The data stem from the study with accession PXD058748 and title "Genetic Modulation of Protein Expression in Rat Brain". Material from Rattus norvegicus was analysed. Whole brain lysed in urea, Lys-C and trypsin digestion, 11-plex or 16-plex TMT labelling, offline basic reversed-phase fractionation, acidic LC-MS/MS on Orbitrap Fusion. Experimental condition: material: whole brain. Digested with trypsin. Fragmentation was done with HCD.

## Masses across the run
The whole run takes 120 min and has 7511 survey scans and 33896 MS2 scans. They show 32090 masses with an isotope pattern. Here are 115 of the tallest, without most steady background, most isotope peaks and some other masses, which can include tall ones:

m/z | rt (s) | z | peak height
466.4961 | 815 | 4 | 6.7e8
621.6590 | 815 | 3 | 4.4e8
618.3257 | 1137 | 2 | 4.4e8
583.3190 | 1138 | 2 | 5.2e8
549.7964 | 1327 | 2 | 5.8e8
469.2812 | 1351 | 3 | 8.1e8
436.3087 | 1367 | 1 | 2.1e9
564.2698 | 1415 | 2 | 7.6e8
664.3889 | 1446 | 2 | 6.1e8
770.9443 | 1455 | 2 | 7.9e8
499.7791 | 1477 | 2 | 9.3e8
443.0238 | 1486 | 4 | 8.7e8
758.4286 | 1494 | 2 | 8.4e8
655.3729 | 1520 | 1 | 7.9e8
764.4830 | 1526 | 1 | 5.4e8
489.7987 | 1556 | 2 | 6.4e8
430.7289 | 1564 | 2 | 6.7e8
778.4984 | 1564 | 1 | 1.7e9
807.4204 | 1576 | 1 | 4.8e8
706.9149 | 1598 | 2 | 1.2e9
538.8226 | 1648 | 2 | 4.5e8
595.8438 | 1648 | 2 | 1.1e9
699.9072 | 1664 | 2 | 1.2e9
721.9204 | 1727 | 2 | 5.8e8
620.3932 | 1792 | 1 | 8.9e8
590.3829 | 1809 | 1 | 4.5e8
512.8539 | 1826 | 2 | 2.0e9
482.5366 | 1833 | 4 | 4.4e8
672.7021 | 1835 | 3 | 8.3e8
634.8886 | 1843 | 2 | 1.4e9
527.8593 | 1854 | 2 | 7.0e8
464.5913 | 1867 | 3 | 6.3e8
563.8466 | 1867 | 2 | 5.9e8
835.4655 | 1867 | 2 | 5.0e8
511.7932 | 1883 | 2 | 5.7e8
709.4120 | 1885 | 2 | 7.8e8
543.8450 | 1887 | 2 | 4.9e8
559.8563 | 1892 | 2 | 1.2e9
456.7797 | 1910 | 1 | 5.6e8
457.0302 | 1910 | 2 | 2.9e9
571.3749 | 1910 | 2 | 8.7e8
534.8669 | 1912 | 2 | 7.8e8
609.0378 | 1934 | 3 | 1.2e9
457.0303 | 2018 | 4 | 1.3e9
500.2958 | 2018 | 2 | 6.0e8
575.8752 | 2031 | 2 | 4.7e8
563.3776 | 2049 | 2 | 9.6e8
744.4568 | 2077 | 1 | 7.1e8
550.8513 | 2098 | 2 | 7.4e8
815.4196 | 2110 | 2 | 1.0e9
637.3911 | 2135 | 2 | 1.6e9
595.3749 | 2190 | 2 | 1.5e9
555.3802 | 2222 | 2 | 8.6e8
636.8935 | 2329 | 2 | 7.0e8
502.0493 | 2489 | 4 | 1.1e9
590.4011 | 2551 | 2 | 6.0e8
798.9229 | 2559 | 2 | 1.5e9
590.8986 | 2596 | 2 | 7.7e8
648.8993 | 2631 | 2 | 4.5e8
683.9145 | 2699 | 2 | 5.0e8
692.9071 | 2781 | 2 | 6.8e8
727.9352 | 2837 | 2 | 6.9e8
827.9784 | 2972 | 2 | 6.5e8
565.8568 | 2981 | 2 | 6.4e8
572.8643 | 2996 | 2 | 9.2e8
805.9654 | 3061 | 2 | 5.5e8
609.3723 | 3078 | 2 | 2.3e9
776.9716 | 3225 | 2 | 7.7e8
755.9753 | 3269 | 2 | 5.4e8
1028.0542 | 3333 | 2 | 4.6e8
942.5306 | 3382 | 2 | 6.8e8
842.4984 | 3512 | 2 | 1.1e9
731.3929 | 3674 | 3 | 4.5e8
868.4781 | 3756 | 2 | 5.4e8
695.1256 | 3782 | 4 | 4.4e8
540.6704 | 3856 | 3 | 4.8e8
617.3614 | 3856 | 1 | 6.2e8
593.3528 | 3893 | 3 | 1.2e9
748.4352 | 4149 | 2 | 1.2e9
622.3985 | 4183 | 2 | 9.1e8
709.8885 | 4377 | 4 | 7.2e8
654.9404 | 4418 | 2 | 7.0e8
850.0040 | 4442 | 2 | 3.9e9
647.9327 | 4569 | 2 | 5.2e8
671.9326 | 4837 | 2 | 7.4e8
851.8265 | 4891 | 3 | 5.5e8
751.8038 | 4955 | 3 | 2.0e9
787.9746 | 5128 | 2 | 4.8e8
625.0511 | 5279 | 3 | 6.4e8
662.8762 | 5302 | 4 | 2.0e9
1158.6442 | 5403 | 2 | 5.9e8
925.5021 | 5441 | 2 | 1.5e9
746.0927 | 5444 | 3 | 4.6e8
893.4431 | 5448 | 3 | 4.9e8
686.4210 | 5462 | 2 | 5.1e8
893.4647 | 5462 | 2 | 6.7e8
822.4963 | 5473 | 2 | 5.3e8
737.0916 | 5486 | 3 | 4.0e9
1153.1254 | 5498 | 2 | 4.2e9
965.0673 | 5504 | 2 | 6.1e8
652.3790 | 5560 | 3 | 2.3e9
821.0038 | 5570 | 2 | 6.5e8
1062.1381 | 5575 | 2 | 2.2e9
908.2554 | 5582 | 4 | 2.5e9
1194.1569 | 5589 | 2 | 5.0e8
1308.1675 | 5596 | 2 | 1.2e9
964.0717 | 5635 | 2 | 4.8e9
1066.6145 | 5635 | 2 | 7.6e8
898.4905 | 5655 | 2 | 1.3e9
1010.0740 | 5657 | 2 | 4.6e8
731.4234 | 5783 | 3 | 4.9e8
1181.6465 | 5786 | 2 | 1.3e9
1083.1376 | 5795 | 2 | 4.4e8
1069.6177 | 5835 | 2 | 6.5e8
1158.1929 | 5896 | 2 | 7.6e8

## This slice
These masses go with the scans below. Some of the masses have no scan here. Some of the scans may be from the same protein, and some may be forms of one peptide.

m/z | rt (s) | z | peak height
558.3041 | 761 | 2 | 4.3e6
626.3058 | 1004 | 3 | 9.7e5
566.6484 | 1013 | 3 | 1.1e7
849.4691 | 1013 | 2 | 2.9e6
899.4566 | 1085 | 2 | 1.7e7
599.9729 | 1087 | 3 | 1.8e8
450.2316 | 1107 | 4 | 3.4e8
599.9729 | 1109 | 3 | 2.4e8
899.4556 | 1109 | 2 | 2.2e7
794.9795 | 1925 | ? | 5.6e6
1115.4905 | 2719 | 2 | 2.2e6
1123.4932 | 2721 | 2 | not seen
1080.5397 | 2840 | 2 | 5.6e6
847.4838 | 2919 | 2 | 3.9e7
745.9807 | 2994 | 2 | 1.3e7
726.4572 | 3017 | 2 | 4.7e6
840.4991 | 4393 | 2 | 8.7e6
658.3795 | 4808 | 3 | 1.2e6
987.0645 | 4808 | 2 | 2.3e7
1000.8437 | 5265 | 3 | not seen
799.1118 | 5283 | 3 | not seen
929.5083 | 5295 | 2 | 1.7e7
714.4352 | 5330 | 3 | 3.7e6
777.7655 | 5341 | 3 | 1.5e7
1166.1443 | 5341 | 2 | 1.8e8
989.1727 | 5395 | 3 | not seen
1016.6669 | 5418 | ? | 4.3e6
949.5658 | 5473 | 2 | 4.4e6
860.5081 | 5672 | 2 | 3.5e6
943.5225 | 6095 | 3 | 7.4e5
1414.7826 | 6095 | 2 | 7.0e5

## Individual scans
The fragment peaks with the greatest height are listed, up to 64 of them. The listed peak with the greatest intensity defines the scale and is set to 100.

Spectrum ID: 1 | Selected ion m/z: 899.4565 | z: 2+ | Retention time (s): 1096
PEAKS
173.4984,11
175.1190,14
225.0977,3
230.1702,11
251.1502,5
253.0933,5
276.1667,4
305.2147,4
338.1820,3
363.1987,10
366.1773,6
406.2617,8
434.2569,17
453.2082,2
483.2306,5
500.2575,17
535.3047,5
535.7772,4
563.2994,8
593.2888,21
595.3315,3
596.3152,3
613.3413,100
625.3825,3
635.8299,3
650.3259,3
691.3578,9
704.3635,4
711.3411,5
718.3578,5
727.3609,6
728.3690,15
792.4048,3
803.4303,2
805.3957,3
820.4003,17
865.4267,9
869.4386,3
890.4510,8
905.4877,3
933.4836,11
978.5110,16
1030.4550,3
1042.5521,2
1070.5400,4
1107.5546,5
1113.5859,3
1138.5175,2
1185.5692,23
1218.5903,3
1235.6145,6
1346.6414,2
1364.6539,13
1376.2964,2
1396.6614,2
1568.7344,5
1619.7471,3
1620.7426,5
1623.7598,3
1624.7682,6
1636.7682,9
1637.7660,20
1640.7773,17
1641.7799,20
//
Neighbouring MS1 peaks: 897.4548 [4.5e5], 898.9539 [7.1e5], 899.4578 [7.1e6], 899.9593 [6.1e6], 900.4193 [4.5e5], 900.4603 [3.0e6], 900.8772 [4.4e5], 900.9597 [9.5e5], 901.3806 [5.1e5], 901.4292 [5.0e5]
Fragment ions: 175.1190 (y1+), 276.1667 (y2+), 363.1987 (y3+), 500.2575 (y4+), 613.3413 (y5+), 728.3690 (y6+), 865.4267 (y7+), 978.5110 (y8+), 1107.5546 (y9+), 1235.6145 (y10+), 1364.6539 (y11+), 434.2569 (b1+), 563.2994 (b2+), 691.3578 (b3+), 820.4003 (b4+), 933.4836 (b5+), 1070.5400 (b6+), 535.7772 (b6++), 1185.5692 (b7+), 593.2888 (b7++), 718.3578 (b9++), 483.2306 (y4-NH3+), 595.3315 (y5-H2O+), 596.3152 (y5-NH3+), 711.3411 (y6-NH3+), 1218.5903 (y10-NH3+), 1346.6414 (y11-H2O+), 406.2617 (a1+), 535.3047 (a2+), 792.4048 (a4+), 905.4877 (a5+), 1042.5521 (a6+), 890.4510 (p-H2O++), 225.0977 (int. HS), 251.1502 (int. LH), 253.0933 (int. HD), 338.1820 (int. IHS), 366.1773 (int. LHD), 453.2082 (int. DIHS), 305.2147 (intact tag)
Shortlist: {"[TMTpro]-EEQELHDIHSTR": "very strong, 99%"}
Protein: Neuronal membrane glycoprotein M6-a (Gpm6a, Q812E9)

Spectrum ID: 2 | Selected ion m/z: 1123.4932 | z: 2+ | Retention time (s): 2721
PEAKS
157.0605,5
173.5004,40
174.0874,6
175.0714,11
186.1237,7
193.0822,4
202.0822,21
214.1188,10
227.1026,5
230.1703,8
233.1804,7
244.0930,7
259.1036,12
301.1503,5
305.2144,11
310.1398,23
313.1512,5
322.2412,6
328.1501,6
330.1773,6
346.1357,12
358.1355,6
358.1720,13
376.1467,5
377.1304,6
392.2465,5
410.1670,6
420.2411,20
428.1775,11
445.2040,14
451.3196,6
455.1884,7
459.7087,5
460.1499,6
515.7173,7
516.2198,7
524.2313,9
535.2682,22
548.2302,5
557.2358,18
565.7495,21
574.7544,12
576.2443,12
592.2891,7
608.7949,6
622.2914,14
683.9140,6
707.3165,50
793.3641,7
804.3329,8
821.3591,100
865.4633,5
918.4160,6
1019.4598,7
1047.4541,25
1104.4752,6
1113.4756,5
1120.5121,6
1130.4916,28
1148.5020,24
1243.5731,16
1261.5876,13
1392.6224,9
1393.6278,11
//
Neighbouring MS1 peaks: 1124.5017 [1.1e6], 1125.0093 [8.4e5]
Fragment ions: 193.0822 (y2+), 420.2411 (b1+), 535.2682 (b2+), 592.2891 (b3+), 707.3165 (b4+), 821.3591 (b5+), 918.4160 (b6+), 1047.4541 (b7+), 1148.5020 (b8+), 1261.5876 (b9+), 175.0714 (y2-H2O+), 376.1467 (y4-H2O+), 377.1304 (y4-NH3+), 804.3329 (b5-NH3+), 1130.4916 (b8-H2O+), 1243.5731 (b9-H2O+), 392.2465 (a1+), 793.3641 (a5+), 1019.4598 (a7+), 1120.5121 (a8+), 174.0874 (int. NS-CO), 186.1237 (int. NV-CO), 202.0822 (int. NS), 214.1188 (int. NV), 227.1026 (int. PE), 259.1036 (int. SGN), 301.1503 (int. VNS), 310.1398 (int. PET-H2O), 328.1501 (int. PET), 346.1357 (int. SSGN), 358.1720 (int. SGNV), 305.2144 (intact tag)
Shortlist: {"[TMTpro]-DDGDNPETIM[Oxidation]SSGNVNSSS": "strong, 90%"}
Protein: Sphingosine 1-phosphate receptor 1 (S1pr1, P48303)

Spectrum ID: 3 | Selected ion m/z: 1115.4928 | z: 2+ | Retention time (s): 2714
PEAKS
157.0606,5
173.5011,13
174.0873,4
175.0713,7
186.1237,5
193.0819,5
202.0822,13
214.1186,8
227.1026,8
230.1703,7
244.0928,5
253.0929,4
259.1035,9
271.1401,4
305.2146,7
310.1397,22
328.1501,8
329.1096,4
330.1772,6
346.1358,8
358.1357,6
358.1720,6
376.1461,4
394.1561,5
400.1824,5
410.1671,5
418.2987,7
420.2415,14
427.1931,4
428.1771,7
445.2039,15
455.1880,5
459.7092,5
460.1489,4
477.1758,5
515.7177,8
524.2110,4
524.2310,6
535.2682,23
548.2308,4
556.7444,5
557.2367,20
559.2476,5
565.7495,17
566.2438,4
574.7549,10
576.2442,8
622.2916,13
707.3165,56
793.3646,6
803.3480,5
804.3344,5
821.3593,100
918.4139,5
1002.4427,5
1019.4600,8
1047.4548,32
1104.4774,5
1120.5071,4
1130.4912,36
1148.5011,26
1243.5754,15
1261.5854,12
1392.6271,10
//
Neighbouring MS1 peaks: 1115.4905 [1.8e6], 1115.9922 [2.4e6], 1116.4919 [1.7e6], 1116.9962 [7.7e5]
Compared with scan 2, the neutral mass is about 16.00 Da lighter. Recurring here: that scan's b2+, b4+, b5+, b6+, b7+, b8+, b9+ and y2+.
Fragment ions: 193.0819 (y2+), 394.1561 (y4+), 420.2415 (b1+), 535.2682 (b2+), 707.3165 (b4+), 821.3593 (b5+), 918.4139 (b6+), 1047.4548 (b7+), 1148.5011 (b8+), 1261.5854 (b9+), 1392.6271 (b10+), 175.0713 (y2-H2O+), 376.1461 (y4-H2O+), 803.3480 (b5-H2O+), 804.3344 (b5-NH3+), 1130.4912 (b8-H2O+), 1243.5754 (b9-H2O+), 793.3646 (a5+), 1019.4600 (a7+), 1120.5071 (a8+), 174.0873 (int. NS-CO), 186.1237 (int. NV-CO), 202.0822 (int. NS), 214.1186 (int. NV), 227.1026 (int. PE), 259.1035 (int. SGN), 271.1401 (int. GNV), 310.1397 (int. PET-H2O), 328.1501 (int. PET), 346.1358 (int. SSGN), 358.1720 (int. SGNV), 305.2146 (intact tag)
Shortlist: {"[TMTpro]-DDGDNPETIMSSGNVNSSS": "very strong, 99%"}
Protein: Sphingosine 1-phosphate receptor 1 (S1pr1, P48303)

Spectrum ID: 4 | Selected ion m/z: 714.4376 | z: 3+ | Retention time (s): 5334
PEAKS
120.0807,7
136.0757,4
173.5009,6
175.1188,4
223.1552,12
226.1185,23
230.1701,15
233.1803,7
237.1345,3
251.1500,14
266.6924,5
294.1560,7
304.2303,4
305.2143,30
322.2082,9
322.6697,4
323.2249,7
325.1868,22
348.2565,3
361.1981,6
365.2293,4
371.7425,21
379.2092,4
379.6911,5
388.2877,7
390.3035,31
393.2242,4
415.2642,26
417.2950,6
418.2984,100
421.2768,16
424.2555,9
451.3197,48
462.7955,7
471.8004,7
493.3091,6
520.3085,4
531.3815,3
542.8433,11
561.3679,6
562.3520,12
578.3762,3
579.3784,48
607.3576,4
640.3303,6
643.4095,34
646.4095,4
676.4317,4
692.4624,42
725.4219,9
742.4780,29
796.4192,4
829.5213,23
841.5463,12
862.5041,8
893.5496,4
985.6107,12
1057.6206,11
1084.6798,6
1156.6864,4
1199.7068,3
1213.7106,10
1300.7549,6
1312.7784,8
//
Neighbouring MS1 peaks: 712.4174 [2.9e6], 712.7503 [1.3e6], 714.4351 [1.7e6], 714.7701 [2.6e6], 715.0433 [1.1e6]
Fragment ions: 451.3197 (y1+), 579.3784 (y2+), 692.4624 (y3+), 829.5213 (y4+), 415.2642 (y4++), 985.6107 (y6+), 493.3091 (y6++), 1084.6798 (y7+), 542.8433 (y7++), 1199.7068 (y8+), 1300.7549 (y9+), 862.5041 (y13++), 418.2984 (b1+), 643.4095 (b3+), 742.4780 (b4+), 841.5463 (b5+), 1057.6206 (b7+), 1156.6864 (b8+), 1213.7106 (b9+), 1312.7784 (b10+), 725.4219 (b11++), 561.3679 (y2-H2O+), 562.3520 (y2-NH3+), 390.3035 (a1+), 223.1552 (int. HL-CO), 226.1185 (int. PQ), 237.1345 (int. VH), 251.1500 (int. HL), 294.1560 (int. GVH), 325.1868 (int. PQV), 379.2092 (int. HLQ), 393.2242 (int. VGVH), 424.2555 (int. PQVV), 640.3303 (int. PQVVTD), 305.2143 (intact tag)
Shortlist: {"[TMTpro]-LPQVVTDVGVHLQK[TMTpro]": "very strong, 99%"}
Protein: Volume-regulated anion channel subunit LRRC8A (Lrrc8a, Q4V8I7)

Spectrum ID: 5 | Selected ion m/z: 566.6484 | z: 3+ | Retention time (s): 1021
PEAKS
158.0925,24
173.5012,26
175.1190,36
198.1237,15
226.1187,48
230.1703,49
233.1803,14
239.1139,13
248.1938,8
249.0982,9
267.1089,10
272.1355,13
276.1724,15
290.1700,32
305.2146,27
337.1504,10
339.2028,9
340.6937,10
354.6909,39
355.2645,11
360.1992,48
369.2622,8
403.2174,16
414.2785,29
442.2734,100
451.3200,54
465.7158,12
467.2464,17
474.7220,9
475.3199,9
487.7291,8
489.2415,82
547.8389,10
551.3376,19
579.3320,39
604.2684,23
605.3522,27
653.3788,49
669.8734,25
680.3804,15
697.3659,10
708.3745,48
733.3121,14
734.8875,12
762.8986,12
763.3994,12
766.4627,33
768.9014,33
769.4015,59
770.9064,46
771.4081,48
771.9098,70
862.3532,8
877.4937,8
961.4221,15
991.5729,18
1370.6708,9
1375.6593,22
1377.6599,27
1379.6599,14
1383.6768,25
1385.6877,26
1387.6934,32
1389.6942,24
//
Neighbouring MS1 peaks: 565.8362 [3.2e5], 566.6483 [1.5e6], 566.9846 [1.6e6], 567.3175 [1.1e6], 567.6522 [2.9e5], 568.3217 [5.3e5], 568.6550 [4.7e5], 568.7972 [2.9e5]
Fragment ions: 175.1190 (y1+), 360.1992 (y4+), 489.2415 (y5+), 604.2684 (y6+), 733.3121 (y7+), 862.3532 (y8+), 961.4221 (y9+), 369.2622 (b1++), 547.8389 (b4++), 605.3522 (b5++), 669.8734 (b6++), 158.0925 (y1-NH3+), 272.1355 (y3-NH3+), 305.2146 (intact tag)
Shortlist: {"[TMTpro]-K[TMTpro]VEEDEAGGR": "very strong, 99%"}
Protein: Ubiquitin recognition factor in ER-associated degradation protein 1 (Ufd1, Q9ES53)

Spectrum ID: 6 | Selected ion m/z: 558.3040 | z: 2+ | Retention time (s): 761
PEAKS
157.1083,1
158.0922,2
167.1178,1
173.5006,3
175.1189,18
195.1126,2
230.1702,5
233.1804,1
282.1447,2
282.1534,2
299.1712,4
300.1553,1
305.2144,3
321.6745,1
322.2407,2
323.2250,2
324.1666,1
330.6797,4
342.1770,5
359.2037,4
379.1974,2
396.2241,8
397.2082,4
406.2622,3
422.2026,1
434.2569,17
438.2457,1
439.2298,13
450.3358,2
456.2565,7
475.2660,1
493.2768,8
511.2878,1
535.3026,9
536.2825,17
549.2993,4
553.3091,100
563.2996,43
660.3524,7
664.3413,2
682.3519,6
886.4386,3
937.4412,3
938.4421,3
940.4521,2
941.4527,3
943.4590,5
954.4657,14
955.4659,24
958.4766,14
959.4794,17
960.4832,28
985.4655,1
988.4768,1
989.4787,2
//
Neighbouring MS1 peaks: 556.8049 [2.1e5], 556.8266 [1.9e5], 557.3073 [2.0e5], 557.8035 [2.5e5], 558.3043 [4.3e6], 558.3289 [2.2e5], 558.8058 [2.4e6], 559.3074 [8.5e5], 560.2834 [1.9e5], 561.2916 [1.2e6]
Fragment ions: 175.1189 (y1+), 359.2037 (y3+), 456.2565 (y4+), 553.3091 (y5+), 682.3519 (y6+), 434.2569 (b1+), 563.2996 (b2+), 660.3524 (b3+), 157.1083 (y1-H2O+), 158.0922 (y1-NH3+), 342.1770 (y3-NH3+), 438.2457 (y4-H2O+), 439.2298 (y4-NH3+), 536.2825 (y5-NH3+), 664.3413 (y6-H2O+), 406.2622 (a1+), 535.3026 (a2+), 549.2993 (p-H2O++), 167.1178 (int. PP-CO), 195.1126 (int. PP), 282.1447 (int. PPS), 379.1974 (int. PPPS), 305.2144 (intact tag)
Shortlist: {"[TMTpro]-EEPPPSR": "strong, 95%"}
Protein: Serine/threonine-protein kinase WNK1 (Wnk1, Q9JIH7)

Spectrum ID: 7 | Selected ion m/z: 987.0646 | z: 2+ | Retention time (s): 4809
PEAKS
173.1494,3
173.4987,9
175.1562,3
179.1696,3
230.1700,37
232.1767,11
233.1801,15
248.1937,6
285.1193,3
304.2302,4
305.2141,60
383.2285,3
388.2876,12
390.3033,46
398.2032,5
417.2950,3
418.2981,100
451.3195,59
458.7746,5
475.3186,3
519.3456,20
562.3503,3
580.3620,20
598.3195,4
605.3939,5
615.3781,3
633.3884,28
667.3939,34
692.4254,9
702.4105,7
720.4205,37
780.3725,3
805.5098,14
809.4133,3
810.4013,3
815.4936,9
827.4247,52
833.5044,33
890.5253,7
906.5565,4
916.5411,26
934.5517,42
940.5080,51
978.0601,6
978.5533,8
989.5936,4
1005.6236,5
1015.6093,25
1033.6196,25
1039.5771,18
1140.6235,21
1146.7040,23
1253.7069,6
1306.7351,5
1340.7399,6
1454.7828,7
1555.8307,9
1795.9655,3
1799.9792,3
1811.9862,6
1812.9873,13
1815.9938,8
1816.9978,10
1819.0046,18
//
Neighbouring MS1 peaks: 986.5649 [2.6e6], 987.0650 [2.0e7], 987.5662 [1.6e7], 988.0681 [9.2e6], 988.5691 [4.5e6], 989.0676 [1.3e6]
Fragment ions: 451.3195 (y1+), 580.3620 (y2+), 667.3939 (y3+), 827.4247 (y4+), 940.5080 (y5+), 1039.5771 (y6+), 1140.6235 (y7+), 1253.7069 (y8+), 1340.7399 (y9+), 1454.7828 (y10+), 1555.8307 (y11+), 418.2981 (b1+), 519.3456 (b2+), 633.3884 (b3+), 720.4205 (b4+), 833.5044 (b5+), 934.5517 (b6+), 1033.6196 (b7+), 1146.7040 (b8+), 1306.7351 (b9+), 562.3503 (y2-H2O+), 809.4133 (y4-H2O+), 810.4013 (y4-NH3+), 615.3781 (b3-H2O+), 702.4105 (b4-H2O+), 815.4936 (b5-H2O+), 916.5411 (b6-H2O+), 1015.6093 (b7-H2O+), 390.3033 (a1+), 605.3939 (a3+), 692.4254 (a4+), 805.5098 (a5+), 906.5565 (a6+), 1005.6236 (a7+), 978.0601 (p-H2O++), 978.5533 (p-NH3++), 305.2141 (intact tag)
Shortlist: {"[TMTpro]-ITNSLTVLC[Carbamidomethyl]SEK[TMTpro]": "very strong, 99%"}
Protein: Eukaryotic translation initiation factor 3 subunit J (Eif3j, A0JPM9)

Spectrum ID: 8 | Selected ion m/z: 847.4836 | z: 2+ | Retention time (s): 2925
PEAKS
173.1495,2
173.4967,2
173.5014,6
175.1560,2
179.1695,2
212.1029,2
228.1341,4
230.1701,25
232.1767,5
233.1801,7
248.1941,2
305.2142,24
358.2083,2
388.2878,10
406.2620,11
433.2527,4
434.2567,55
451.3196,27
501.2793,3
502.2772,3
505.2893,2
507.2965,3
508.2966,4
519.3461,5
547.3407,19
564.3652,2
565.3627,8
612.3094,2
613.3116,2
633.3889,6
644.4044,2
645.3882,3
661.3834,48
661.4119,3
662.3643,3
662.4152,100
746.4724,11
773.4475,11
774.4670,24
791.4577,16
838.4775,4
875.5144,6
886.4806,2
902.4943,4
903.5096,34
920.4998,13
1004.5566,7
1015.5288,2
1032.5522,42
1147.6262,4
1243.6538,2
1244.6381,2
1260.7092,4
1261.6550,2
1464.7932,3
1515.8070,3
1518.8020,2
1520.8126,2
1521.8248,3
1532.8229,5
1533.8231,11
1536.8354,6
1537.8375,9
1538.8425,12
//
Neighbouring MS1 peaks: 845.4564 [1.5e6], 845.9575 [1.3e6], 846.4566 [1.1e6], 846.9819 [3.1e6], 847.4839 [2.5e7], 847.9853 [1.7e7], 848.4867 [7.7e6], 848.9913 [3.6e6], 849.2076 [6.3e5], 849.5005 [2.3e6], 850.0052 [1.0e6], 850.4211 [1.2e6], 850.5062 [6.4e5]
Fragment ions: 451.3196 (y1+), 565.3627 (y2+), 662.4152 (y3+), 791.4577 (y4+), 920.4998 (y5+), 1147.6262 (y7+), 1260.7092 (y8+), 434.2567 (b1+), 547.3407 (b2+), 661.3834 (b3+), 774.4670 (b4+), 903.5096 (b5+), 1032.5522 (b6+), 1243.6538 (b8+), 644.4044 (y3-H2O+), 645.3882 (y3-NH3+), 773.4475 (y4-H2O+), 902.4943 (y5-H2O+), 886.4806 (b5-NH3+), 1015.5288 (b6-NH3+), 406.2620 (a1+), 519.3461 (a2+), 633.3889 (a3+), 746.4724 (a4+), 875.5144 (a5+), 1004.5566 (a6+), 838.4775 (p-H2O++), 212.1029 (int. PN), 228.1341 (int. LN), 305.2142 (intact tag)
Shortlist: {"[TMTpro]-ELNIEEPNK[TMTpro]": "very strong, 99%"}
Protein: Microtubule-associated protein (Map4, A0A8I5ZRQ1)

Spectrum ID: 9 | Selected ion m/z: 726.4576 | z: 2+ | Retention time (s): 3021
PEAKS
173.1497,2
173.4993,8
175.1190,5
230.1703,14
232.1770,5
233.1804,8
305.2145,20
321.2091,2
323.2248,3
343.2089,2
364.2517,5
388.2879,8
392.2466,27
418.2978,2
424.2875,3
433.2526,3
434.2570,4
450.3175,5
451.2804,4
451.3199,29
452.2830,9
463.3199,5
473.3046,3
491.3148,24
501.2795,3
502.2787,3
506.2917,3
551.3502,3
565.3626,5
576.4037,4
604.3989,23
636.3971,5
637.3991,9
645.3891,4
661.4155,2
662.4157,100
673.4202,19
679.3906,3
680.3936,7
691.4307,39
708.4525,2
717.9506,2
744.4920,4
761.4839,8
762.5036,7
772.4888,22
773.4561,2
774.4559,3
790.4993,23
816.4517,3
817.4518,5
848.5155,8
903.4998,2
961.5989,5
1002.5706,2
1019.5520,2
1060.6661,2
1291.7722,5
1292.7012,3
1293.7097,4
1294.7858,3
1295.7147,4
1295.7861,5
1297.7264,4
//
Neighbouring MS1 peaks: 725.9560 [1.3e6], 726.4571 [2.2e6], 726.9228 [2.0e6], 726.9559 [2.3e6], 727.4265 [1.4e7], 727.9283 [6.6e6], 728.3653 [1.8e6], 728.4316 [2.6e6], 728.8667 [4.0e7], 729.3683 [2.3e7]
Fragment ions: 451.3199 (y1+), 565.3626 (y2+), 662.4157 (y3+), 761.4839 (y4+), 848.5155 (y5+), 961.5989 (y6+), 1060.6661 (y7+), 392.2466 (b1+), 491.3148 (b2+), 604.3989 (b3+), 691.4307 (b4+), 790.4993 (b5+), 645.3891 (y3-NH3+), 473.3046 (b2-H2O+), 673.4202 (b4-H2O+), 772.4888 (b5-H2O+), 364.2517 (a1+), 463.3199 (a2+), 576.4037 (a3+), 762.5036 (a5+), 717.9506 (p-NH3++), 305.2145 (intact tag)
Shortlist: {"[TMTpro]-SVLSVPNK[TMTpro]": "very strong, 99%"}
Protein: Lysine-specific demethylase PHF2 (Phf2, A0A8I5ZVJ1)

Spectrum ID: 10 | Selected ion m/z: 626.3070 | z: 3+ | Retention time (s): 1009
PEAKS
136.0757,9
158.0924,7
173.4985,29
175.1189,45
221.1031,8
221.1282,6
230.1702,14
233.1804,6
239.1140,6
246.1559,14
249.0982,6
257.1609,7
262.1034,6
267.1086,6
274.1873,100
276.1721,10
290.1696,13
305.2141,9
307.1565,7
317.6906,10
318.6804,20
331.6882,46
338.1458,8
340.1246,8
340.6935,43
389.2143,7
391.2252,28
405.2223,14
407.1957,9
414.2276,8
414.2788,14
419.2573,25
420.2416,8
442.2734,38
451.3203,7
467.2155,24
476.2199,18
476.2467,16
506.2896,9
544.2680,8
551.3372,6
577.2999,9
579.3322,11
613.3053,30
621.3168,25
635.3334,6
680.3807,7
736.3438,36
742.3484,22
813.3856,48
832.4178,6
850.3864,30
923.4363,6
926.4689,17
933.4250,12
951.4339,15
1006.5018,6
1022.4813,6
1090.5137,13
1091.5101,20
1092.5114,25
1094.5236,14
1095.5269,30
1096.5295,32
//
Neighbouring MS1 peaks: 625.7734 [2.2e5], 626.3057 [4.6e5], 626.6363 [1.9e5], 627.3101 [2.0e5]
Fragment ions: 175.1189 (y1+), 274.1873 (y2+), 389.2143 (y3+), 476.2467 (y4+), 613.3053 (y5+), 307.1565 (y5++), 742.3484 (y6+), 813.3856 (y7+), 407.1957 (y7++), 926.4689 (y8+), 419.2573 (b1+), 506.2896 (b2+), 621.3168 (b3+), 736.3438 (b4+), 850.3864 (b5+), 951.4339 (b6+), 158.0924 (y1-NH3+), 257.1609 (y2-NH3+), 933.4250 (b6-H2O+), 923.4363 (a6+), 239.1140 (int. EH-CO), 249.0982 (int. EH-H2O), 267.1086 (int. EH), 338.1458 (int. AEH), 340.1246 (int. HSD), 305.2141 (intact tag)
Shortlist: {"[TMTpro]-NSDDNTLAEHSDVR": "strong, 90%"}
Protein: Protein phosphatase 1, regulatory subunit 3F (Ppp1r3f, A0A8I6AHW4)

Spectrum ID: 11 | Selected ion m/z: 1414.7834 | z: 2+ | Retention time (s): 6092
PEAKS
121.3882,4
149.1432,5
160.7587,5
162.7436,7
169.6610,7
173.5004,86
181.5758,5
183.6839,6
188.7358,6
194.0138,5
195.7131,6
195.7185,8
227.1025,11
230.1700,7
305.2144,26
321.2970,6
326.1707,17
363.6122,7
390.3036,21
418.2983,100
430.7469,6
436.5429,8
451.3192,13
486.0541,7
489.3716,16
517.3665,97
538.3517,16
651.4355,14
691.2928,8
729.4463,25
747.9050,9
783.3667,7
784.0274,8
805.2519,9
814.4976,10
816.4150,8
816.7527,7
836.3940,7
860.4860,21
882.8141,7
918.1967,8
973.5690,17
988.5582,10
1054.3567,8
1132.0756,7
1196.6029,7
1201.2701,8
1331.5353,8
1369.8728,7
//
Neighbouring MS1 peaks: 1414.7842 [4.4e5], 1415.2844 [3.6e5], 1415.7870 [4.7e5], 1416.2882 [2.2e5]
Fragment ions: 451.3192 (y1+), 538.3517 (y2+), 651.4355 (y3+), 814.4976 (y4+), 988.5582 (y6+), 418.2983 (b1+), 517.3665 (b2+), 729.4463 (b4+), 860.4860 (b5+), 973.5690 (b6+), 390.3036 (a1+), 489.3716 (a2+), 227.1025 (int. PE), 326.1707 (int. PEV), 305.2144 (intact tag)
Shortlist: {"[TMTpro]-LVPDMIPEVVSEQVSSYLSK[TMTpro]": "very strong, 99%"}
Protein: Cytosolic non-specific dipeptidase (Cndp2, Q6Q0N1)

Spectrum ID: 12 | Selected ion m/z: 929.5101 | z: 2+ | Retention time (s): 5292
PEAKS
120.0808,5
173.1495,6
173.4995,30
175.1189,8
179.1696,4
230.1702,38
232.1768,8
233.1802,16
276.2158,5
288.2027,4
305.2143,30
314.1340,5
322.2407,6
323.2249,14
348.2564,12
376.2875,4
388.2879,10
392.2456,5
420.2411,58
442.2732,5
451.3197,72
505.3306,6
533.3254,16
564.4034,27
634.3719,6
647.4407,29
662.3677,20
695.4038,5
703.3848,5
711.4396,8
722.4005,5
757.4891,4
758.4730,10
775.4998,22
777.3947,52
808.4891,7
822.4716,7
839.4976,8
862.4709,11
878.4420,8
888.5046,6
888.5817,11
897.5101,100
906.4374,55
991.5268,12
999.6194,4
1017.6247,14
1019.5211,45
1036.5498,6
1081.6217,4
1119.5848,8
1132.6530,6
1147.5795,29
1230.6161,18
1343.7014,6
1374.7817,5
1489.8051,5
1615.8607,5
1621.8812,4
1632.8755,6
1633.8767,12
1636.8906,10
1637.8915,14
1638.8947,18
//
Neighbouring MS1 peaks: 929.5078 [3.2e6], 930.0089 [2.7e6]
Fragment ions: 451.3197 (y1+), 564.4034 (y2+), 711.4396 (y3+), 839.4976 (y4+), 1081.6217 (y6+), 420.2411 (b1+), 533.3254 (b2+), 662.3677 (b3+), 777.3947 (b4+), 906.4374 (b5+), 1019.5211 (b6+), 1147.5795 (b7+), 647.4407 (y3-CH4SO+), 775.4998 (y4-CH4SO+), 822.4716 (y4-NH3+), 888.5817 (y5-CH4SO+), 1017.6247 (y6-CH4SO+), 1132.6530 (y7-CH4SO+), 1374.7817 (y9-CH4SO+), 1230.6161 (b8-CH4SO+), 1343.7014 (b9-CH4SO+), 392.2456 (a1+), 505.3306 (a2+), 634.3719 (a3+), 878.4420 (a5+), 991.5268 (a6+), 1119.5848 (a7+), 897.5101 (p-CH4SO++), 305.2143 (intact tag)
Shortlist: {"[TMTpro]-DLEDEIQM[Oxidation]LK[TMTpro]": "very strong, 99%"}
Protein: ERC protein 2 (Erc2, Q8K3M6)

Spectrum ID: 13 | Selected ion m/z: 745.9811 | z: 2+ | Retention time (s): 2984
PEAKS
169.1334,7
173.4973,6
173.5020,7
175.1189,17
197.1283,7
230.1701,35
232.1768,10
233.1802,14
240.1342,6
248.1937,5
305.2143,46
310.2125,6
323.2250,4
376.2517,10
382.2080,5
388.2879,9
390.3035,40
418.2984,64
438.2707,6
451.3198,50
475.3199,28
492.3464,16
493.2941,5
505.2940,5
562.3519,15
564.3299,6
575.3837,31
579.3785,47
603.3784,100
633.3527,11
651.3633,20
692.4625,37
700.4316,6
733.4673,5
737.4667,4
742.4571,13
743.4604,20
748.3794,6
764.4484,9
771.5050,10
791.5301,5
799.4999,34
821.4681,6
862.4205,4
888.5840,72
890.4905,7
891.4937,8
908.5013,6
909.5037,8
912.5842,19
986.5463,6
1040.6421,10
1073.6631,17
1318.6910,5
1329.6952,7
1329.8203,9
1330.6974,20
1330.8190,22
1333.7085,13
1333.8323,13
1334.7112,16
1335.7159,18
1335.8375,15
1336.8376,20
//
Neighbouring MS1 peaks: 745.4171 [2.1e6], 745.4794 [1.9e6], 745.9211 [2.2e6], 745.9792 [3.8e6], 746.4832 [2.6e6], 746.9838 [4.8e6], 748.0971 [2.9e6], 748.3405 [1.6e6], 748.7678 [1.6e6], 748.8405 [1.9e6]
Fragment ions: 451.3198 (y1+), 579.3785 (y2+), 692.4625 (y3+), 791.5301 (y4+), 888.5840 (y5+), 1073.6631 (y7+), 418.2984 (b1+), 475.3199 (b2+), 603.3784 (b3+), 700.4316 (b4+), 799.4999 (b5+), 912.5842 (b6+), 1040.6421 (b7+), 562.3519 (y2-NH3+), 390.3035 (a1+), 575.3837 (a3+), 771.5050 (a5+), 737.4667 (p-NH3++), 169.1334 (int. PV-CO), 197.1283 (int. PV), 310.2125 (int. PVI), 382.2080 (int. GQPV), 438.2707 (int. QPVI), 305.2143 (intact tag)
Shortlist: {"[TMTpro]-IGQPVIQK[TMTpro]": "very strong, 99%"}
Protein: Tissue factor (F3, P42533)
Another precursor seems to contribute: [TMTpro]-AEAGDNLGALVR [z=2] - 175.1189 (y1+), 505.2940 (b2+), 633.3527 (b4+), 742.4571 (y7+), 748.3794 (b5+), 862.4205 (b6+)

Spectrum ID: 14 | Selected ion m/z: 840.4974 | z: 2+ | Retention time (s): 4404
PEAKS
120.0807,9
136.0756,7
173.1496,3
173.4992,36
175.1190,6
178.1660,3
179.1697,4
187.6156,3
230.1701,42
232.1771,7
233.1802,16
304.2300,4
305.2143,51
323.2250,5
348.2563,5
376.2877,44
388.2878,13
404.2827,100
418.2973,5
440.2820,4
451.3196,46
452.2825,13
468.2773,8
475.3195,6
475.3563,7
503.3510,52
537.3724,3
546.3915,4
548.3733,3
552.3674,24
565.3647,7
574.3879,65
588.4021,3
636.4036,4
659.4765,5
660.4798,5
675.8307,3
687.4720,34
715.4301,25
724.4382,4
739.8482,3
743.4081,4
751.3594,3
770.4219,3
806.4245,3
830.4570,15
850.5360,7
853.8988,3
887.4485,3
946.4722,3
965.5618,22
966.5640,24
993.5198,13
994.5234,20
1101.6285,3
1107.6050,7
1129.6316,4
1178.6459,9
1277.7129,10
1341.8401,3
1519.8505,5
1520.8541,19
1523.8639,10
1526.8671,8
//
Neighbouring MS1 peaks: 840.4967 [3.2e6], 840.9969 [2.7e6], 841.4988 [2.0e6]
Fragment ions: 451.3196 (y1+), 552.3674 (y2+), 715.4301 (y3+), 830.4570 (y4+), 993.5198 (y5+), 404.2827 (b1+), 503.3510 (b2+), 574.3879 (b3+), 687.4720 (b4+), 850.5360 (b5+), 965.5618 (b6+), 376.2877 (a1+), 475.3563 (a2+), 546.3915 (a3+), 659.4765 (a4+), 136.0756 (imm Y), 305.2143 (intact tag), 966.5640 (b6+ M+1)
Shortlist: {"[TMTpro]-VVAIYDYTK[TMTpro]": "very strong, 99%"}
Protein: Abl interactor 1 (Abi1, Q9QZM5)

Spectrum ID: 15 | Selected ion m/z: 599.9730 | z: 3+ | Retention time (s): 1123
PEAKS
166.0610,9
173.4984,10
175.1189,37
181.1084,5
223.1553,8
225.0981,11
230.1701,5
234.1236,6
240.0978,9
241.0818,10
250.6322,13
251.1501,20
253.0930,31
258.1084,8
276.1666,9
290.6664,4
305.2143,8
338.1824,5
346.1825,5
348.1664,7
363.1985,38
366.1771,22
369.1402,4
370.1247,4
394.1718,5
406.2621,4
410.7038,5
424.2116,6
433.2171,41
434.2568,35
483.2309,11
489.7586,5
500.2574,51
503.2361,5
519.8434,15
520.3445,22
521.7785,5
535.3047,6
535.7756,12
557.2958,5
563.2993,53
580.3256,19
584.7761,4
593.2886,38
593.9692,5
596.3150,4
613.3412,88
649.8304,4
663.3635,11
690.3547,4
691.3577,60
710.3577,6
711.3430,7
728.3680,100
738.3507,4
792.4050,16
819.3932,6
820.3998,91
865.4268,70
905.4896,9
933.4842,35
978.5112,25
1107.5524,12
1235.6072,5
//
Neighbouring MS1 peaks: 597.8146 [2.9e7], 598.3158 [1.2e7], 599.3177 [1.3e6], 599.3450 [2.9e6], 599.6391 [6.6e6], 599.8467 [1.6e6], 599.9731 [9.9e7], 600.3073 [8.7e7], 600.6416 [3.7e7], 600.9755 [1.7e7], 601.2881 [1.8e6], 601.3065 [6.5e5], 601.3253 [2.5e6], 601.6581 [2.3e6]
The same neutral mass as scan 1, at another charge and at about the same time. The peaks in common include scan 1's y3+, y4+, y5+, y6+, y7+, y8+, y9+ and y10+.
Fragment ions: 175.1189 (y1+), 276.1666 (y2+), 363.1985 (y3+), 500.2574 (y4+), 250.6322 (y4++), 613.3412 (y5+), 728.3680 (y6+), 865.4268 (y7+), 433.2171 (y7++), 978.5112 (y8+), 489.7586 (y8++), 1107.5524 (y9+), 1235.6072 (y10+), 434.2568 (b1+), 563.2993 (b2+), 691.3577 (b3+), 820.3998 (b4+), 933.4842 (b5+), 535.7756 (b6++), 593.2886 (b7++), 649.8304 (b8++), 483.2309 (y4-NH3+), 596.3150 (y5-NH3+), 710.3577 (y6-H2O+), 711.3430 (y6-NH3+), 424.2116 (y7-H2O++), 584.7761 (b7-NH3++), 406.2621 (a1+), 535.3047 (a2+), 663.3635 (a3+), 792.4050 (a4+), 905.4896 (a5+), 593.9692 (p-H2O+++), 223.1553 (int. LH-CO), 225.0981 (int. HS), 240.0978 (int. EQ-H2O), 251.1501 (int. LH), 253.0930 (int. HD), 258.1084 (int. EQ), 338.1824 (int. IHS), 366.1771 (int. LHD), 503.2361 (int. HDIH), 305.2143 (intact tag)
Shortlist: {"[TMTpro]-EEQELHDIHSTR": "very strong, 99%"}
Protein: Neuronal membrane glycoprotein M6-a (Gpm6a, Q812E9)

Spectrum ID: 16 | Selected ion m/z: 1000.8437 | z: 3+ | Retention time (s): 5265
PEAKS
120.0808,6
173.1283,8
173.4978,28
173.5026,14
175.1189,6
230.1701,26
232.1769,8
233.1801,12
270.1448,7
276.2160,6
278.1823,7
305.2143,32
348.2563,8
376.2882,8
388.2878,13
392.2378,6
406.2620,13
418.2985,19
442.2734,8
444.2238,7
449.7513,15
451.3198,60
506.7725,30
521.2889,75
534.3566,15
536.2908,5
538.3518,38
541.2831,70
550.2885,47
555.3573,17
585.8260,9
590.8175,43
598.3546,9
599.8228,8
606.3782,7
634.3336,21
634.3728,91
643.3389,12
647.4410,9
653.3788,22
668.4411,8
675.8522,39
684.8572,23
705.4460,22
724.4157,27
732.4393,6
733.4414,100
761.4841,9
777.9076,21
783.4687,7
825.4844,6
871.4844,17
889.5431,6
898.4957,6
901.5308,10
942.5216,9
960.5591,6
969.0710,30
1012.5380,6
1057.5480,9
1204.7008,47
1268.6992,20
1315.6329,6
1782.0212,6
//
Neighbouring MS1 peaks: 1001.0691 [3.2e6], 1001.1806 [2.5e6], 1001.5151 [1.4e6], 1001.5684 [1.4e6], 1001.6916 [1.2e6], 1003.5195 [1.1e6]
Fragment ions: 451.3198 (y1+), 538.3518 (y2+), 653.3788 (y3+), 724.4157 (y4+), 871.4844 (y5+), 942.5216 (y6+), 1057.5480 (y7+), 1315.6329 (y9+), 418.2985 (b1+), 555.3573 (b2+), 278.1823 (b2++), 668.4411 (b3+), 783.4687 (b4+), 392.2378 (b4++), 898.4957 (b5+), 449.7513 (b5++), 1012.5380 (b6+), 506.7725 (b6++), 550.2885 (b7++), 599.8228 (b8++), 643.3389 (b9++), 541.2831 (b7-H2O++), 590.8175 (b8-H2O++), 634.3336 (b9-H2O++), 684.8572 (b10-H2O++), 777.9076 (b12-H2O++), 120.0808 (imm F), 305.2143 (intact tag)
Shortlist: {"[TMTpro]-LHLDDNSVSTVSIEEDAFADSK[TMTpro]": "very strong, 99%"}
Protein: Leucine-rich repeat transmembrane protein FLRT1 (Flrt1, D4AC39)

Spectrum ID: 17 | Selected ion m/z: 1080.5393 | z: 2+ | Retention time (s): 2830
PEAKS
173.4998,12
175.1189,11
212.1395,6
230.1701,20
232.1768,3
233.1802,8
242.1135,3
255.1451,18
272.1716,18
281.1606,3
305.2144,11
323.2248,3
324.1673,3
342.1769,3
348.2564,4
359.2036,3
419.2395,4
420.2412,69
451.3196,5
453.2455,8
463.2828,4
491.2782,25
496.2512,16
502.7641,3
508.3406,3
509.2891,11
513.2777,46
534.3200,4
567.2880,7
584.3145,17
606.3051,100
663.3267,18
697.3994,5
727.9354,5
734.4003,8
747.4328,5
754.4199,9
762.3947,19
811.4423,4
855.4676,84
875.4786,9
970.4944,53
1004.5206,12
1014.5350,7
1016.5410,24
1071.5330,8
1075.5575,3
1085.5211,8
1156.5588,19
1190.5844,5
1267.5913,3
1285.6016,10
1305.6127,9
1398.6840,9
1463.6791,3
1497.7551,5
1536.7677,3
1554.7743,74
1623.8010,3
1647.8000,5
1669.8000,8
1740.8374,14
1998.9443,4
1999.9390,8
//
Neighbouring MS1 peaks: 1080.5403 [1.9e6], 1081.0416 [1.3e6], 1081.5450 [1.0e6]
Fragment ions: 175.1189 (y1+), 272.1716 (y2+), 359.2036 (y3+), 513.2777 (y5+), 584.3145 (y6+), 697.3994 (y7+), 754.4199 (y8+), 855.4676 (y9+), 970.4944 (y10+), 1085.5211 (y11+), 1156.5588 (y12+), 1285.6016 (y13+), 1398.6840 (y14+), 1497.7551 (y15+), 1554.7743 (y16+), 1669.8000 (y17+), 1740.8374 (y18+), 420.2412 (b1+), 491.2782 (b2+), 606.3051 (b3+), 663.3267 (b4+), 762.3947 (b5+), 875.4786 (b6+), 1004.5206 (b7+), 1075.5575 (b8+), 1190.5844 (b9+), 1305.6127 (b10+), 1463.6791 (b12+), 1647.8000 (b14+), 255.1451 (y2-NH3+), 342.1769 (y3-NH3+), 496.2512 (y5-NH3+), 567.2880 (y6-NH3+), 1267.5913 (y13-H2O+), 1536.7677 (y16-H2O+), 463.2828 (a2+), 734.4003 (a5+), 1071.5330 (p-H2O++), 242.1135 (int. PGS), 305.2144 (intact tag)
Shortlist: {"[TMTpro]-DADGVLEADDTGIAPGSPR": "very strong, 99%"}
Protein: Receptor-type tyrosine-protein phosphatase zeta (Ptprz1, Q62656)

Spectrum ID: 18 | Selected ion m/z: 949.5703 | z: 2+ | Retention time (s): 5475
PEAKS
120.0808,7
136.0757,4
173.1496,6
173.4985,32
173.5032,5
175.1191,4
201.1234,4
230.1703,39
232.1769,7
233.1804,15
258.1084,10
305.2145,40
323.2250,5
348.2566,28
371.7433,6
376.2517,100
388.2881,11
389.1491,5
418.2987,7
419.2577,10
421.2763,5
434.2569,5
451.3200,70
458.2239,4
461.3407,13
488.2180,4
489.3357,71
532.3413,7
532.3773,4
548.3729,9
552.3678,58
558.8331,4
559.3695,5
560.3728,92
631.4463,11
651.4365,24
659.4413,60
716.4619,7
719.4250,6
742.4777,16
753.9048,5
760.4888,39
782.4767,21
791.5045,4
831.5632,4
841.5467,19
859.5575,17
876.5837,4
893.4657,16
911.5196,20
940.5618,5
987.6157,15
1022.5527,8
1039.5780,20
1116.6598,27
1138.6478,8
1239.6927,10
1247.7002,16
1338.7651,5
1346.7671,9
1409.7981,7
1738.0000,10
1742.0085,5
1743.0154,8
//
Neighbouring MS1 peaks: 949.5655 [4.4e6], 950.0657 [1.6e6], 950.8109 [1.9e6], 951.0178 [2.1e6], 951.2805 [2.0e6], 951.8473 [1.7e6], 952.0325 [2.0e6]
Fragment ions: 451.3200 (y1+), 552.3678 (y2+), 651.4365 (y3+), 782.4767 (y4+), 911.5196 (y5+), 1039.5780 (y6+), 1138.6478 (y7+), 1239.6927 (y8+), 1338.7651 (y9+), 1409.7981 (y10+), 376.2517 (b1+), 489.3357 (b2+), 560.3728 (b3+), 659.4413 (b4+), 760.4888 (b5+), 859.5575 (b6+), 987.6157 (b7+), 1116.6598 (b8+), 1247.7002 (b9+), 1346.7671 (b10+), 1022.5527 (y6-NH3+), 742.4777 (b5-H2O+), 841.5467 (b6-H2O+), 348.2566 (a1+), 461.3407 (a2+), 532.3773 (a3+), 631.4463 (a4+), 831.5632 (a6+), 940.5618 (p-H2O++), 201.1234 (int. VT), 258.1084 (int. QE), 389.1491 (int. QEM), 458.2239 (int. TVQE), 488.2180 (int. VQEM), 305.2145 (intact tag)
Shortlist: {"[TMTpro]-AIAVTVQEMVTK[TMTpro]": "very strong, 99%"}
Protein: Talin 1 (Tln1, G3V852)

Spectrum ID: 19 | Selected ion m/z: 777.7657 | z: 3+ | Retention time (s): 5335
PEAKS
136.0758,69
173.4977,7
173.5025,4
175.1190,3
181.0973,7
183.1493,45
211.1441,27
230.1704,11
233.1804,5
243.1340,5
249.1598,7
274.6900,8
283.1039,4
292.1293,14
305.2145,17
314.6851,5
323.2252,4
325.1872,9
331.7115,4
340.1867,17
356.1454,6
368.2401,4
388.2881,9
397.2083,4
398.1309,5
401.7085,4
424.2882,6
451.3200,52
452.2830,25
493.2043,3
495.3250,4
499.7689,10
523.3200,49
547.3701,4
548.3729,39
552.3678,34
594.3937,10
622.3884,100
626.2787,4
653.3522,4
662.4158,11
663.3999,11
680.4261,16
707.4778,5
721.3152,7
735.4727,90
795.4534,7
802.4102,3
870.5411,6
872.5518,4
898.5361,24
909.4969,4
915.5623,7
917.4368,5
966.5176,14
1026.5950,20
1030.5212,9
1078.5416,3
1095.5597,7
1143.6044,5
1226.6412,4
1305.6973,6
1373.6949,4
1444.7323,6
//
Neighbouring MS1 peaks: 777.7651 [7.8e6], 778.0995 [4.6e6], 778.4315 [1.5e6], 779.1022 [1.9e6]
Fragment ions: 451.3200 (y1+), 552.3678 (y2+), 680.4261 (y3+), 795.4534 (y4+), 909.4969 (y5+), 966.5176 (y6+), 1095.5597 (y7+), 1305.6973 (y9+), 653.3522 (y9++), 452.2830 (b1+), 523.3200 (b2+), 622.3884 (b3+), 735.4727 (b4+), 898.5361 (b5+), 1026.5950 (b6+), 662.4158 (y3-H2O+), 663.3999 (y3-NH3+), 331.7115 (y3-H2O++), 1078.5416 (y7-NH3+), 424.2882 (a1+), 495.3250 (a2+), 594.3937 (a3+), 707.4778 (a4+), 870.5411 (a5+), 183.1493 (int. PL-CO), 211.1441 (int. PL), 243.1340 (int. LE), 292.1293 (int. YQ), 340.1867 (int. PLE), 397.2083 (int. PLEG), 626.2787 (int. PLEGND), 136.0758 (imm Y), 305.2145 (intact tag)
Shortlist: {"[TMTpro]-FAVLYQPLEGNDQTK[TMTpro]": "very strong, 99%"}
Protein: Receptor-type tyrosine-protein phosphatase zeta (Ptprz1, Q62656)

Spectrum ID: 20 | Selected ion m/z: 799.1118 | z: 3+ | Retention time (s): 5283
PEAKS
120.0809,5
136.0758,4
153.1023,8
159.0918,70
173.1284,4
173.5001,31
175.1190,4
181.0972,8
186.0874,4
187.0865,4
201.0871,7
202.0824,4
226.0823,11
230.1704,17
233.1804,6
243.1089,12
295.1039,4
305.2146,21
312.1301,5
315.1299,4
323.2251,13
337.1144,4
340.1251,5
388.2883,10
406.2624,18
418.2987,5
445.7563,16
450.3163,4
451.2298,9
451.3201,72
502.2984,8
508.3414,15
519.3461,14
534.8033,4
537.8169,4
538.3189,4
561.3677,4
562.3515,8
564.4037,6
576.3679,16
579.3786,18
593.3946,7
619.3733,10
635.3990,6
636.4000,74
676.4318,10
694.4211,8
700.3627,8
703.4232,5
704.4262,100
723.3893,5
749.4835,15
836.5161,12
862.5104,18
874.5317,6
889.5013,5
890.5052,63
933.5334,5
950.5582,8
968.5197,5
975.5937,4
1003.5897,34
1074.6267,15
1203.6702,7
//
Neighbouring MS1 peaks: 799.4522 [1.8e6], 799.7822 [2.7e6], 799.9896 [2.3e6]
Fragment ions: 451.3201 (y1+), 579.3786 (y2+), 636.4000 (y3+), 749.4835 (y4+), 836.5161 (y5+), 950.5582 (y6+), 406.2624 (b1+), 519.3461 (b2+), 576.3679 (b3+), 704.4262 (b4+), 890.5052 (b5+), 1003.5897 (b6+), 1074.6267 (b7+), 1203.6702 (b8+), 561.3677 (y2-H2O+), 562.3515 (y2-NH3+), 619.3733 (y3-NH3+), 933.5334 (y6-NH3+), 676.4318 (a4+), 862.5104 (a5+), 975.5937 (a6+), 186.0874 (int. GQ), 201.0871 (int. AE), 202.0824 (int. NS), 243.1089 (int. NQ), 315.1299 (int. AEN), 159.0918 (imm W), 305.2146 (intact tag)
Shortlist: {"[TMTpro]-TLGQWIAENQNSLGQK[TMTpro]": "very strong, 99%"}
Protein: Mannose-6-phosphate isomerase (Mpi, Q68FX1)

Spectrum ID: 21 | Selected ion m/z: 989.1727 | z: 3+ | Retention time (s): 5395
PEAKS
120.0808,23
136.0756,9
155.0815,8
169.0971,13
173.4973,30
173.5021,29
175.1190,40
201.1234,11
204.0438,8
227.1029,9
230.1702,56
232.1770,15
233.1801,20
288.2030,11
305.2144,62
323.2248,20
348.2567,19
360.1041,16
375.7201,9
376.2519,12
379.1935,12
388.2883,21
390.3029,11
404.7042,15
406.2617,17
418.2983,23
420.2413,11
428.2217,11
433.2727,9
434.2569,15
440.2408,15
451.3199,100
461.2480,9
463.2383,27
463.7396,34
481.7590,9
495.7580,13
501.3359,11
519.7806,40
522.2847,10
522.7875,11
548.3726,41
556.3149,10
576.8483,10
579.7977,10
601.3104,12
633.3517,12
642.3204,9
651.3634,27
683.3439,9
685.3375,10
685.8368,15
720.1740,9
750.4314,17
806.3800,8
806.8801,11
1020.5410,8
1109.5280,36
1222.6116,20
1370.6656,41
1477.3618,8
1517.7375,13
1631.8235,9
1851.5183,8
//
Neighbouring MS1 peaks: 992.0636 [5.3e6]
Fragment ions: 175.1190 (y1+), 522.2847 (y5++), 579.7977 (y6++), 1370.6656 (y8+), 685.8368 (y8++), 1517.7375 (y9+), 406.2617 (b1+), 651.3634 (b4+), 750.4314 (b5+), 1109.5280 (b8+), 1222.6116 (b9+), 633.3517 (b4-H2O+), 360.1041 (int. EDD), 120.0808 (imm F), 305.2144 (intact tag), 522.7875 (y5++ M+1)
Shortlist: {"[TMTpro]-TSGTVEDDLIIFPDDC[Carbamidomethyl]EFK[TMTpro]R": "very strong, 99%"}
Protein: Proteasomal ubiquitin receptor ADRM1 (Adrm1, Q9JMB5)

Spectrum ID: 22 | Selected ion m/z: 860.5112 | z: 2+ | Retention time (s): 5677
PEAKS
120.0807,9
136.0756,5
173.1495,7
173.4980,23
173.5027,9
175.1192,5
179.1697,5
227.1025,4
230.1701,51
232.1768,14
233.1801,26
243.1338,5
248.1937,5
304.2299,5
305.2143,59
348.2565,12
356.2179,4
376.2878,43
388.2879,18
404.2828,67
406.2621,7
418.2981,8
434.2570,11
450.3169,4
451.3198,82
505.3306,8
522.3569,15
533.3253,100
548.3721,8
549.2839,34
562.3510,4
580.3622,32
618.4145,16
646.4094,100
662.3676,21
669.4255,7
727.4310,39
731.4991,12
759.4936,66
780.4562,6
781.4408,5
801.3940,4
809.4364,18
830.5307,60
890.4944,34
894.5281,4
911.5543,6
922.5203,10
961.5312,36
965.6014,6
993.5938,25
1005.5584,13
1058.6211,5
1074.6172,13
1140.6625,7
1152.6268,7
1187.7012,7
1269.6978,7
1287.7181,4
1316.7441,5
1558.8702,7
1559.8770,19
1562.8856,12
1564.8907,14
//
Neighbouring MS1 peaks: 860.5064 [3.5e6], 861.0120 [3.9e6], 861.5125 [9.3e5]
Fragment ions: 451.3198 (y1+), 580.3622 (y2+), 727.4310 (y3+), 890.4944 (y4+), 961.5312 (y5+), 1074.6172 (y6+), 1187.7012 (y7+), 1316.7441 (y8+), 404.2828 (b1+), 533.3253 (b2+), 646.4094 (b3+), 759.4936 (b4+), 830.5307 (b5+), 993.5938 (b6+), 1140.6625 (b7+), 1269.6978 (b8+), 562.3510 (y2-H2O+), 376.2878 (a1+), 505.3306 (a2+), 618.4145 (a3+), 731.4991 (a4+), 965.6014 (a6+), 243.1338 (int. EL), 356.2179 (int. ELI), 120.0807 (imm F), 136.0756 (imm Y), 305.2143 (intact tag)
Shortlist: {"[TMTpro]-VELIAYFEK[TMTpro]": "very strong, 99%"}
Protein: Methyl-CpG-binding protein 2 (Mecp2, Q00566)

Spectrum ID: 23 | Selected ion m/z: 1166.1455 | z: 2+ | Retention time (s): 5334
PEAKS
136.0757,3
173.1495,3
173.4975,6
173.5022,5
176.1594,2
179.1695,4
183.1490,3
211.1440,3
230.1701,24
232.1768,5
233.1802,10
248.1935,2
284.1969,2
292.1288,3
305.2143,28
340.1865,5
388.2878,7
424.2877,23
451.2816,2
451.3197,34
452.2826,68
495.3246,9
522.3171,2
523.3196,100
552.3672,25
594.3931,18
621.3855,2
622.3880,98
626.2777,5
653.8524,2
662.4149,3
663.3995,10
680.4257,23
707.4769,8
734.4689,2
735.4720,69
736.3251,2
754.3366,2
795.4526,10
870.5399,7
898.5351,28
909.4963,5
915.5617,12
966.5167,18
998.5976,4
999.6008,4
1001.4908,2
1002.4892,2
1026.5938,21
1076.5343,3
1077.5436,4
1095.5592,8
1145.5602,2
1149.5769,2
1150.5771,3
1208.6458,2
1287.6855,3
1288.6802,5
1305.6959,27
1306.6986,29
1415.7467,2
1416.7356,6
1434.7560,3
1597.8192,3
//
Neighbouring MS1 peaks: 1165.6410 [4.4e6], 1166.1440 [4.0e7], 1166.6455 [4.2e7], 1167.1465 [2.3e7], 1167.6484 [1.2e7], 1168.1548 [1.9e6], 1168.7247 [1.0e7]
The same neutral mass as scan 19, in a different charge state and at about the same time. The peaks in common include scan 19's y1+, y2+, y3+, y4+, y5+, y6+, y7+ and y9+.
Fragment ions: 451.3197 (y1+), 552.3672 (y2+), 680.4257 (y3+), 795.4526 (y4+), 909.4963 (y5+), 966.5167 (y6+), 1095.5592 (y7+), 1208.6458 (y8+), 1305.6959 (y9+), 452.2826 (b1+), 523.3196 (b2+), 622.3880 (b3+), 735.4720 (b4+), 898.5351 (b5+), 1026.5938 (b6+), 662.4149 (y3-H2O+), 663.3995 (y3-NH3+), 1077.5436 (y7-H2O+), 1287.6855 (y9-H2O+), 1288.6802 (y9-NH3+), 1415.7467 (y10-H2O+), 1416.7356 (y10-NH3+), 424.2877 (a1+), 495.3246 (a2+), 594.3931 (a3+), 707.4769 (a4+), 870.5399 (a5+), 998.5976 (a6+), 183.1490 (int. PL-CO), 211.1440 (int. PL), 284.1969 (int. AVL), 292.1288 (int. YQ), 340.1865 (int. PLE), 626.2777 (int. PLEGND), 136.0757 (imm Y), 305.2143 (intact tag), 999.6008 (a6+ M+1), 1306.6986 (y9+ M+1)
Shortlist: {"[TMTpro]-FAVLYQPLEGNDQTK[TMTpro]": "very strong, 99%"}
Protein: Receptor-type tyrosine-protein phosphatase zeta (Ptprz1, Q62656)

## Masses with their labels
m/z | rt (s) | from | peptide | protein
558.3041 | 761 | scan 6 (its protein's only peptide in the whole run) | [TMTpro]-EEPPPSR | Wnk1 (rests on one peptide)
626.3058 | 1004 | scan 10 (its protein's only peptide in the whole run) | [TMTpro]-NSDDNTLAEHSDVR | Ppp1r3f (rests on one peptide)
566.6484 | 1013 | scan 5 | [TMTpro]-K[TMTpro]VEEDEAGGR | Ufd1
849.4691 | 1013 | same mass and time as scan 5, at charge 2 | [TMTpro]-K[TMTpro]VEEDEAGGR | Ufd1
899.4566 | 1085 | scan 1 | [TMTpro]-EEQELHDIHSTR | Gpm6a
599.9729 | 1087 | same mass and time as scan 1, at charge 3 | [TMTpro]-EEQELHDIHSTR | Gpm6a
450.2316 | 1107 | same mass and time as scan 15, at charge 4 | [TMTpro]-EEQELHDIHSTR | Gpm6a
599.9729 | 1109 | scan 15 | [TMTpro]-EEQELHDIHSTR | Gpm6a
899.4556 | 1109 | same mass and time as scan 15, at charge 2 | [TMTpro]-EEQELHDIHSTR | Gpm6a
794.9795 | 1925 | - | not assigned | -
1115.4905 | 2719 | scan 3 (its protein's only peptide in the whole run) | [TMTpro]-DDGDNPETIMSSGNVNSSS | S1pr1 (rests on one peptide)
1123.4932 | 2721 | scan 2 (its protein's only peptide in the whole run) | [TMTpro]-DDGDNPETIM[Oxidation]SSGNVNSSS | S1pr1 (rests on one peptide)
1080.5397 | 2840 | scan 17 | [TMTpro]-DADGVLEADDTGIAPGSPR | Ptprz1
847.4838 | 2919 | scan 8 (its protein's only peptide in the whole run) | [TMTpro]-ELNIEEPNK[TMTpro] | Map4 (rests on one peptide)
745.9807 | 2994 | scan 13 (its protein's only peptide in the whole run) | [TMTpro]-IGQPVIQK[TMTpro] | F3 (rests on one peptide)
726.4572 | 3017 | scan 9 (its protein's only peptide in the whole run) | [TMTpro]-SVLSVPNK[TMTpro] | Phf2 (rests on one peptide)
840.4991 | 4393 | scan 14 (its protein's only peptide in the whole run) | [TMTpro]-VVAIYDYTK[TMTpro] | Abi1 (rests on one peptide)
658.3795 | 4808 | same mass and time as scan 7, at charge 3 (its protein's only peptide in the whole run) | [TMTpro]-ITNSLTVLC[Carbamidomethyl]SEK[TMTpro] | Eif3j (rests on one peptide)
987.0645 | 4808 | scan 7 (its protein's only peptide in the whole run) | [TMTpro]-ITNSLTVLC[Carbamidomethyl]SEK[TMTpro] | Eif3j (rests on one peptide)
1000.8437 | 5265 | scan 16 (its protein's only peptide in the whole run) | [TMTpro]-LHLDDNSVSTVSIEEDAFADSK[TMTpro] | Flrt1 (rests on one peptide)
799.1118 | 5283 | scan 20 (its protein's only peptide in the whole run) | [TMTpro]-TLGQWIAENQNSLGQK[TMTpro] | Mpi (rests on one peptide)
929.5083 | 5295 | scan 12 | [TMTpro]-DLEDEIQM[Oxidation]LK[TMTpro] | Erc2
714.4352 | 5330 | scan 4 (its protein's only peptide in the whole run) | [TMTpro]-LPQVVTDVGVHLQK[TMTpro] | Lrrc8a (rests on one peptide)
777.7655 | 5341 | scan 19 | [TMTpro]-FAVLYQPLEGNDQTK[TMTpro] | Ptprz1
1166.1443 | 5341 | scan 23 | [TMTpro]-FAVLYQPLEGNDQTK[TMTpro] | Ptprz1
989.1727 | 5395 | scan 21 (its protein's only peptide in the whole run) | [TMTpro]-TSGTVEDDLIIFPDDC[Carbamidomethyl]EFK[TMTpro]R | Adrm1 (rests on one peptide)
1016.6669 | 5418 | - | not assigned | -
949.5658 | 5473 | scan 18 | [TMTpro]-AIAVTVQEMVTK[TMTpro] | Tln1
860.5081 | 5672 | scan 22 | [TMTpro]-VELIAYFEK[TMTpro] | Mecp2
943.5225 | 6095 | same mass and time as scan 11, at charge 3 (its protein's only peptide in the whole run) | [TMTpro]-LVPDMIPEVVSEQVSSYLSK[TMTpro] | Cndp2 (rests on one peptide)
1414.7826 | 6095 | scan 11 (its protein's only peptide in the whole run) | [TMTpro]-LVPDMIPEVVSEQVSSYLSK[TMTpro] | Cndp2 (rests on one peptide)

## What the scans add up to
- Scans 17, 19 and 23: 2 peptides of Receptor-type tyrosine-protein phosphatase zeta (Ptprz1, Q62656). These scans cover residues 346-360 and 1578-1596 of its 2316 residues.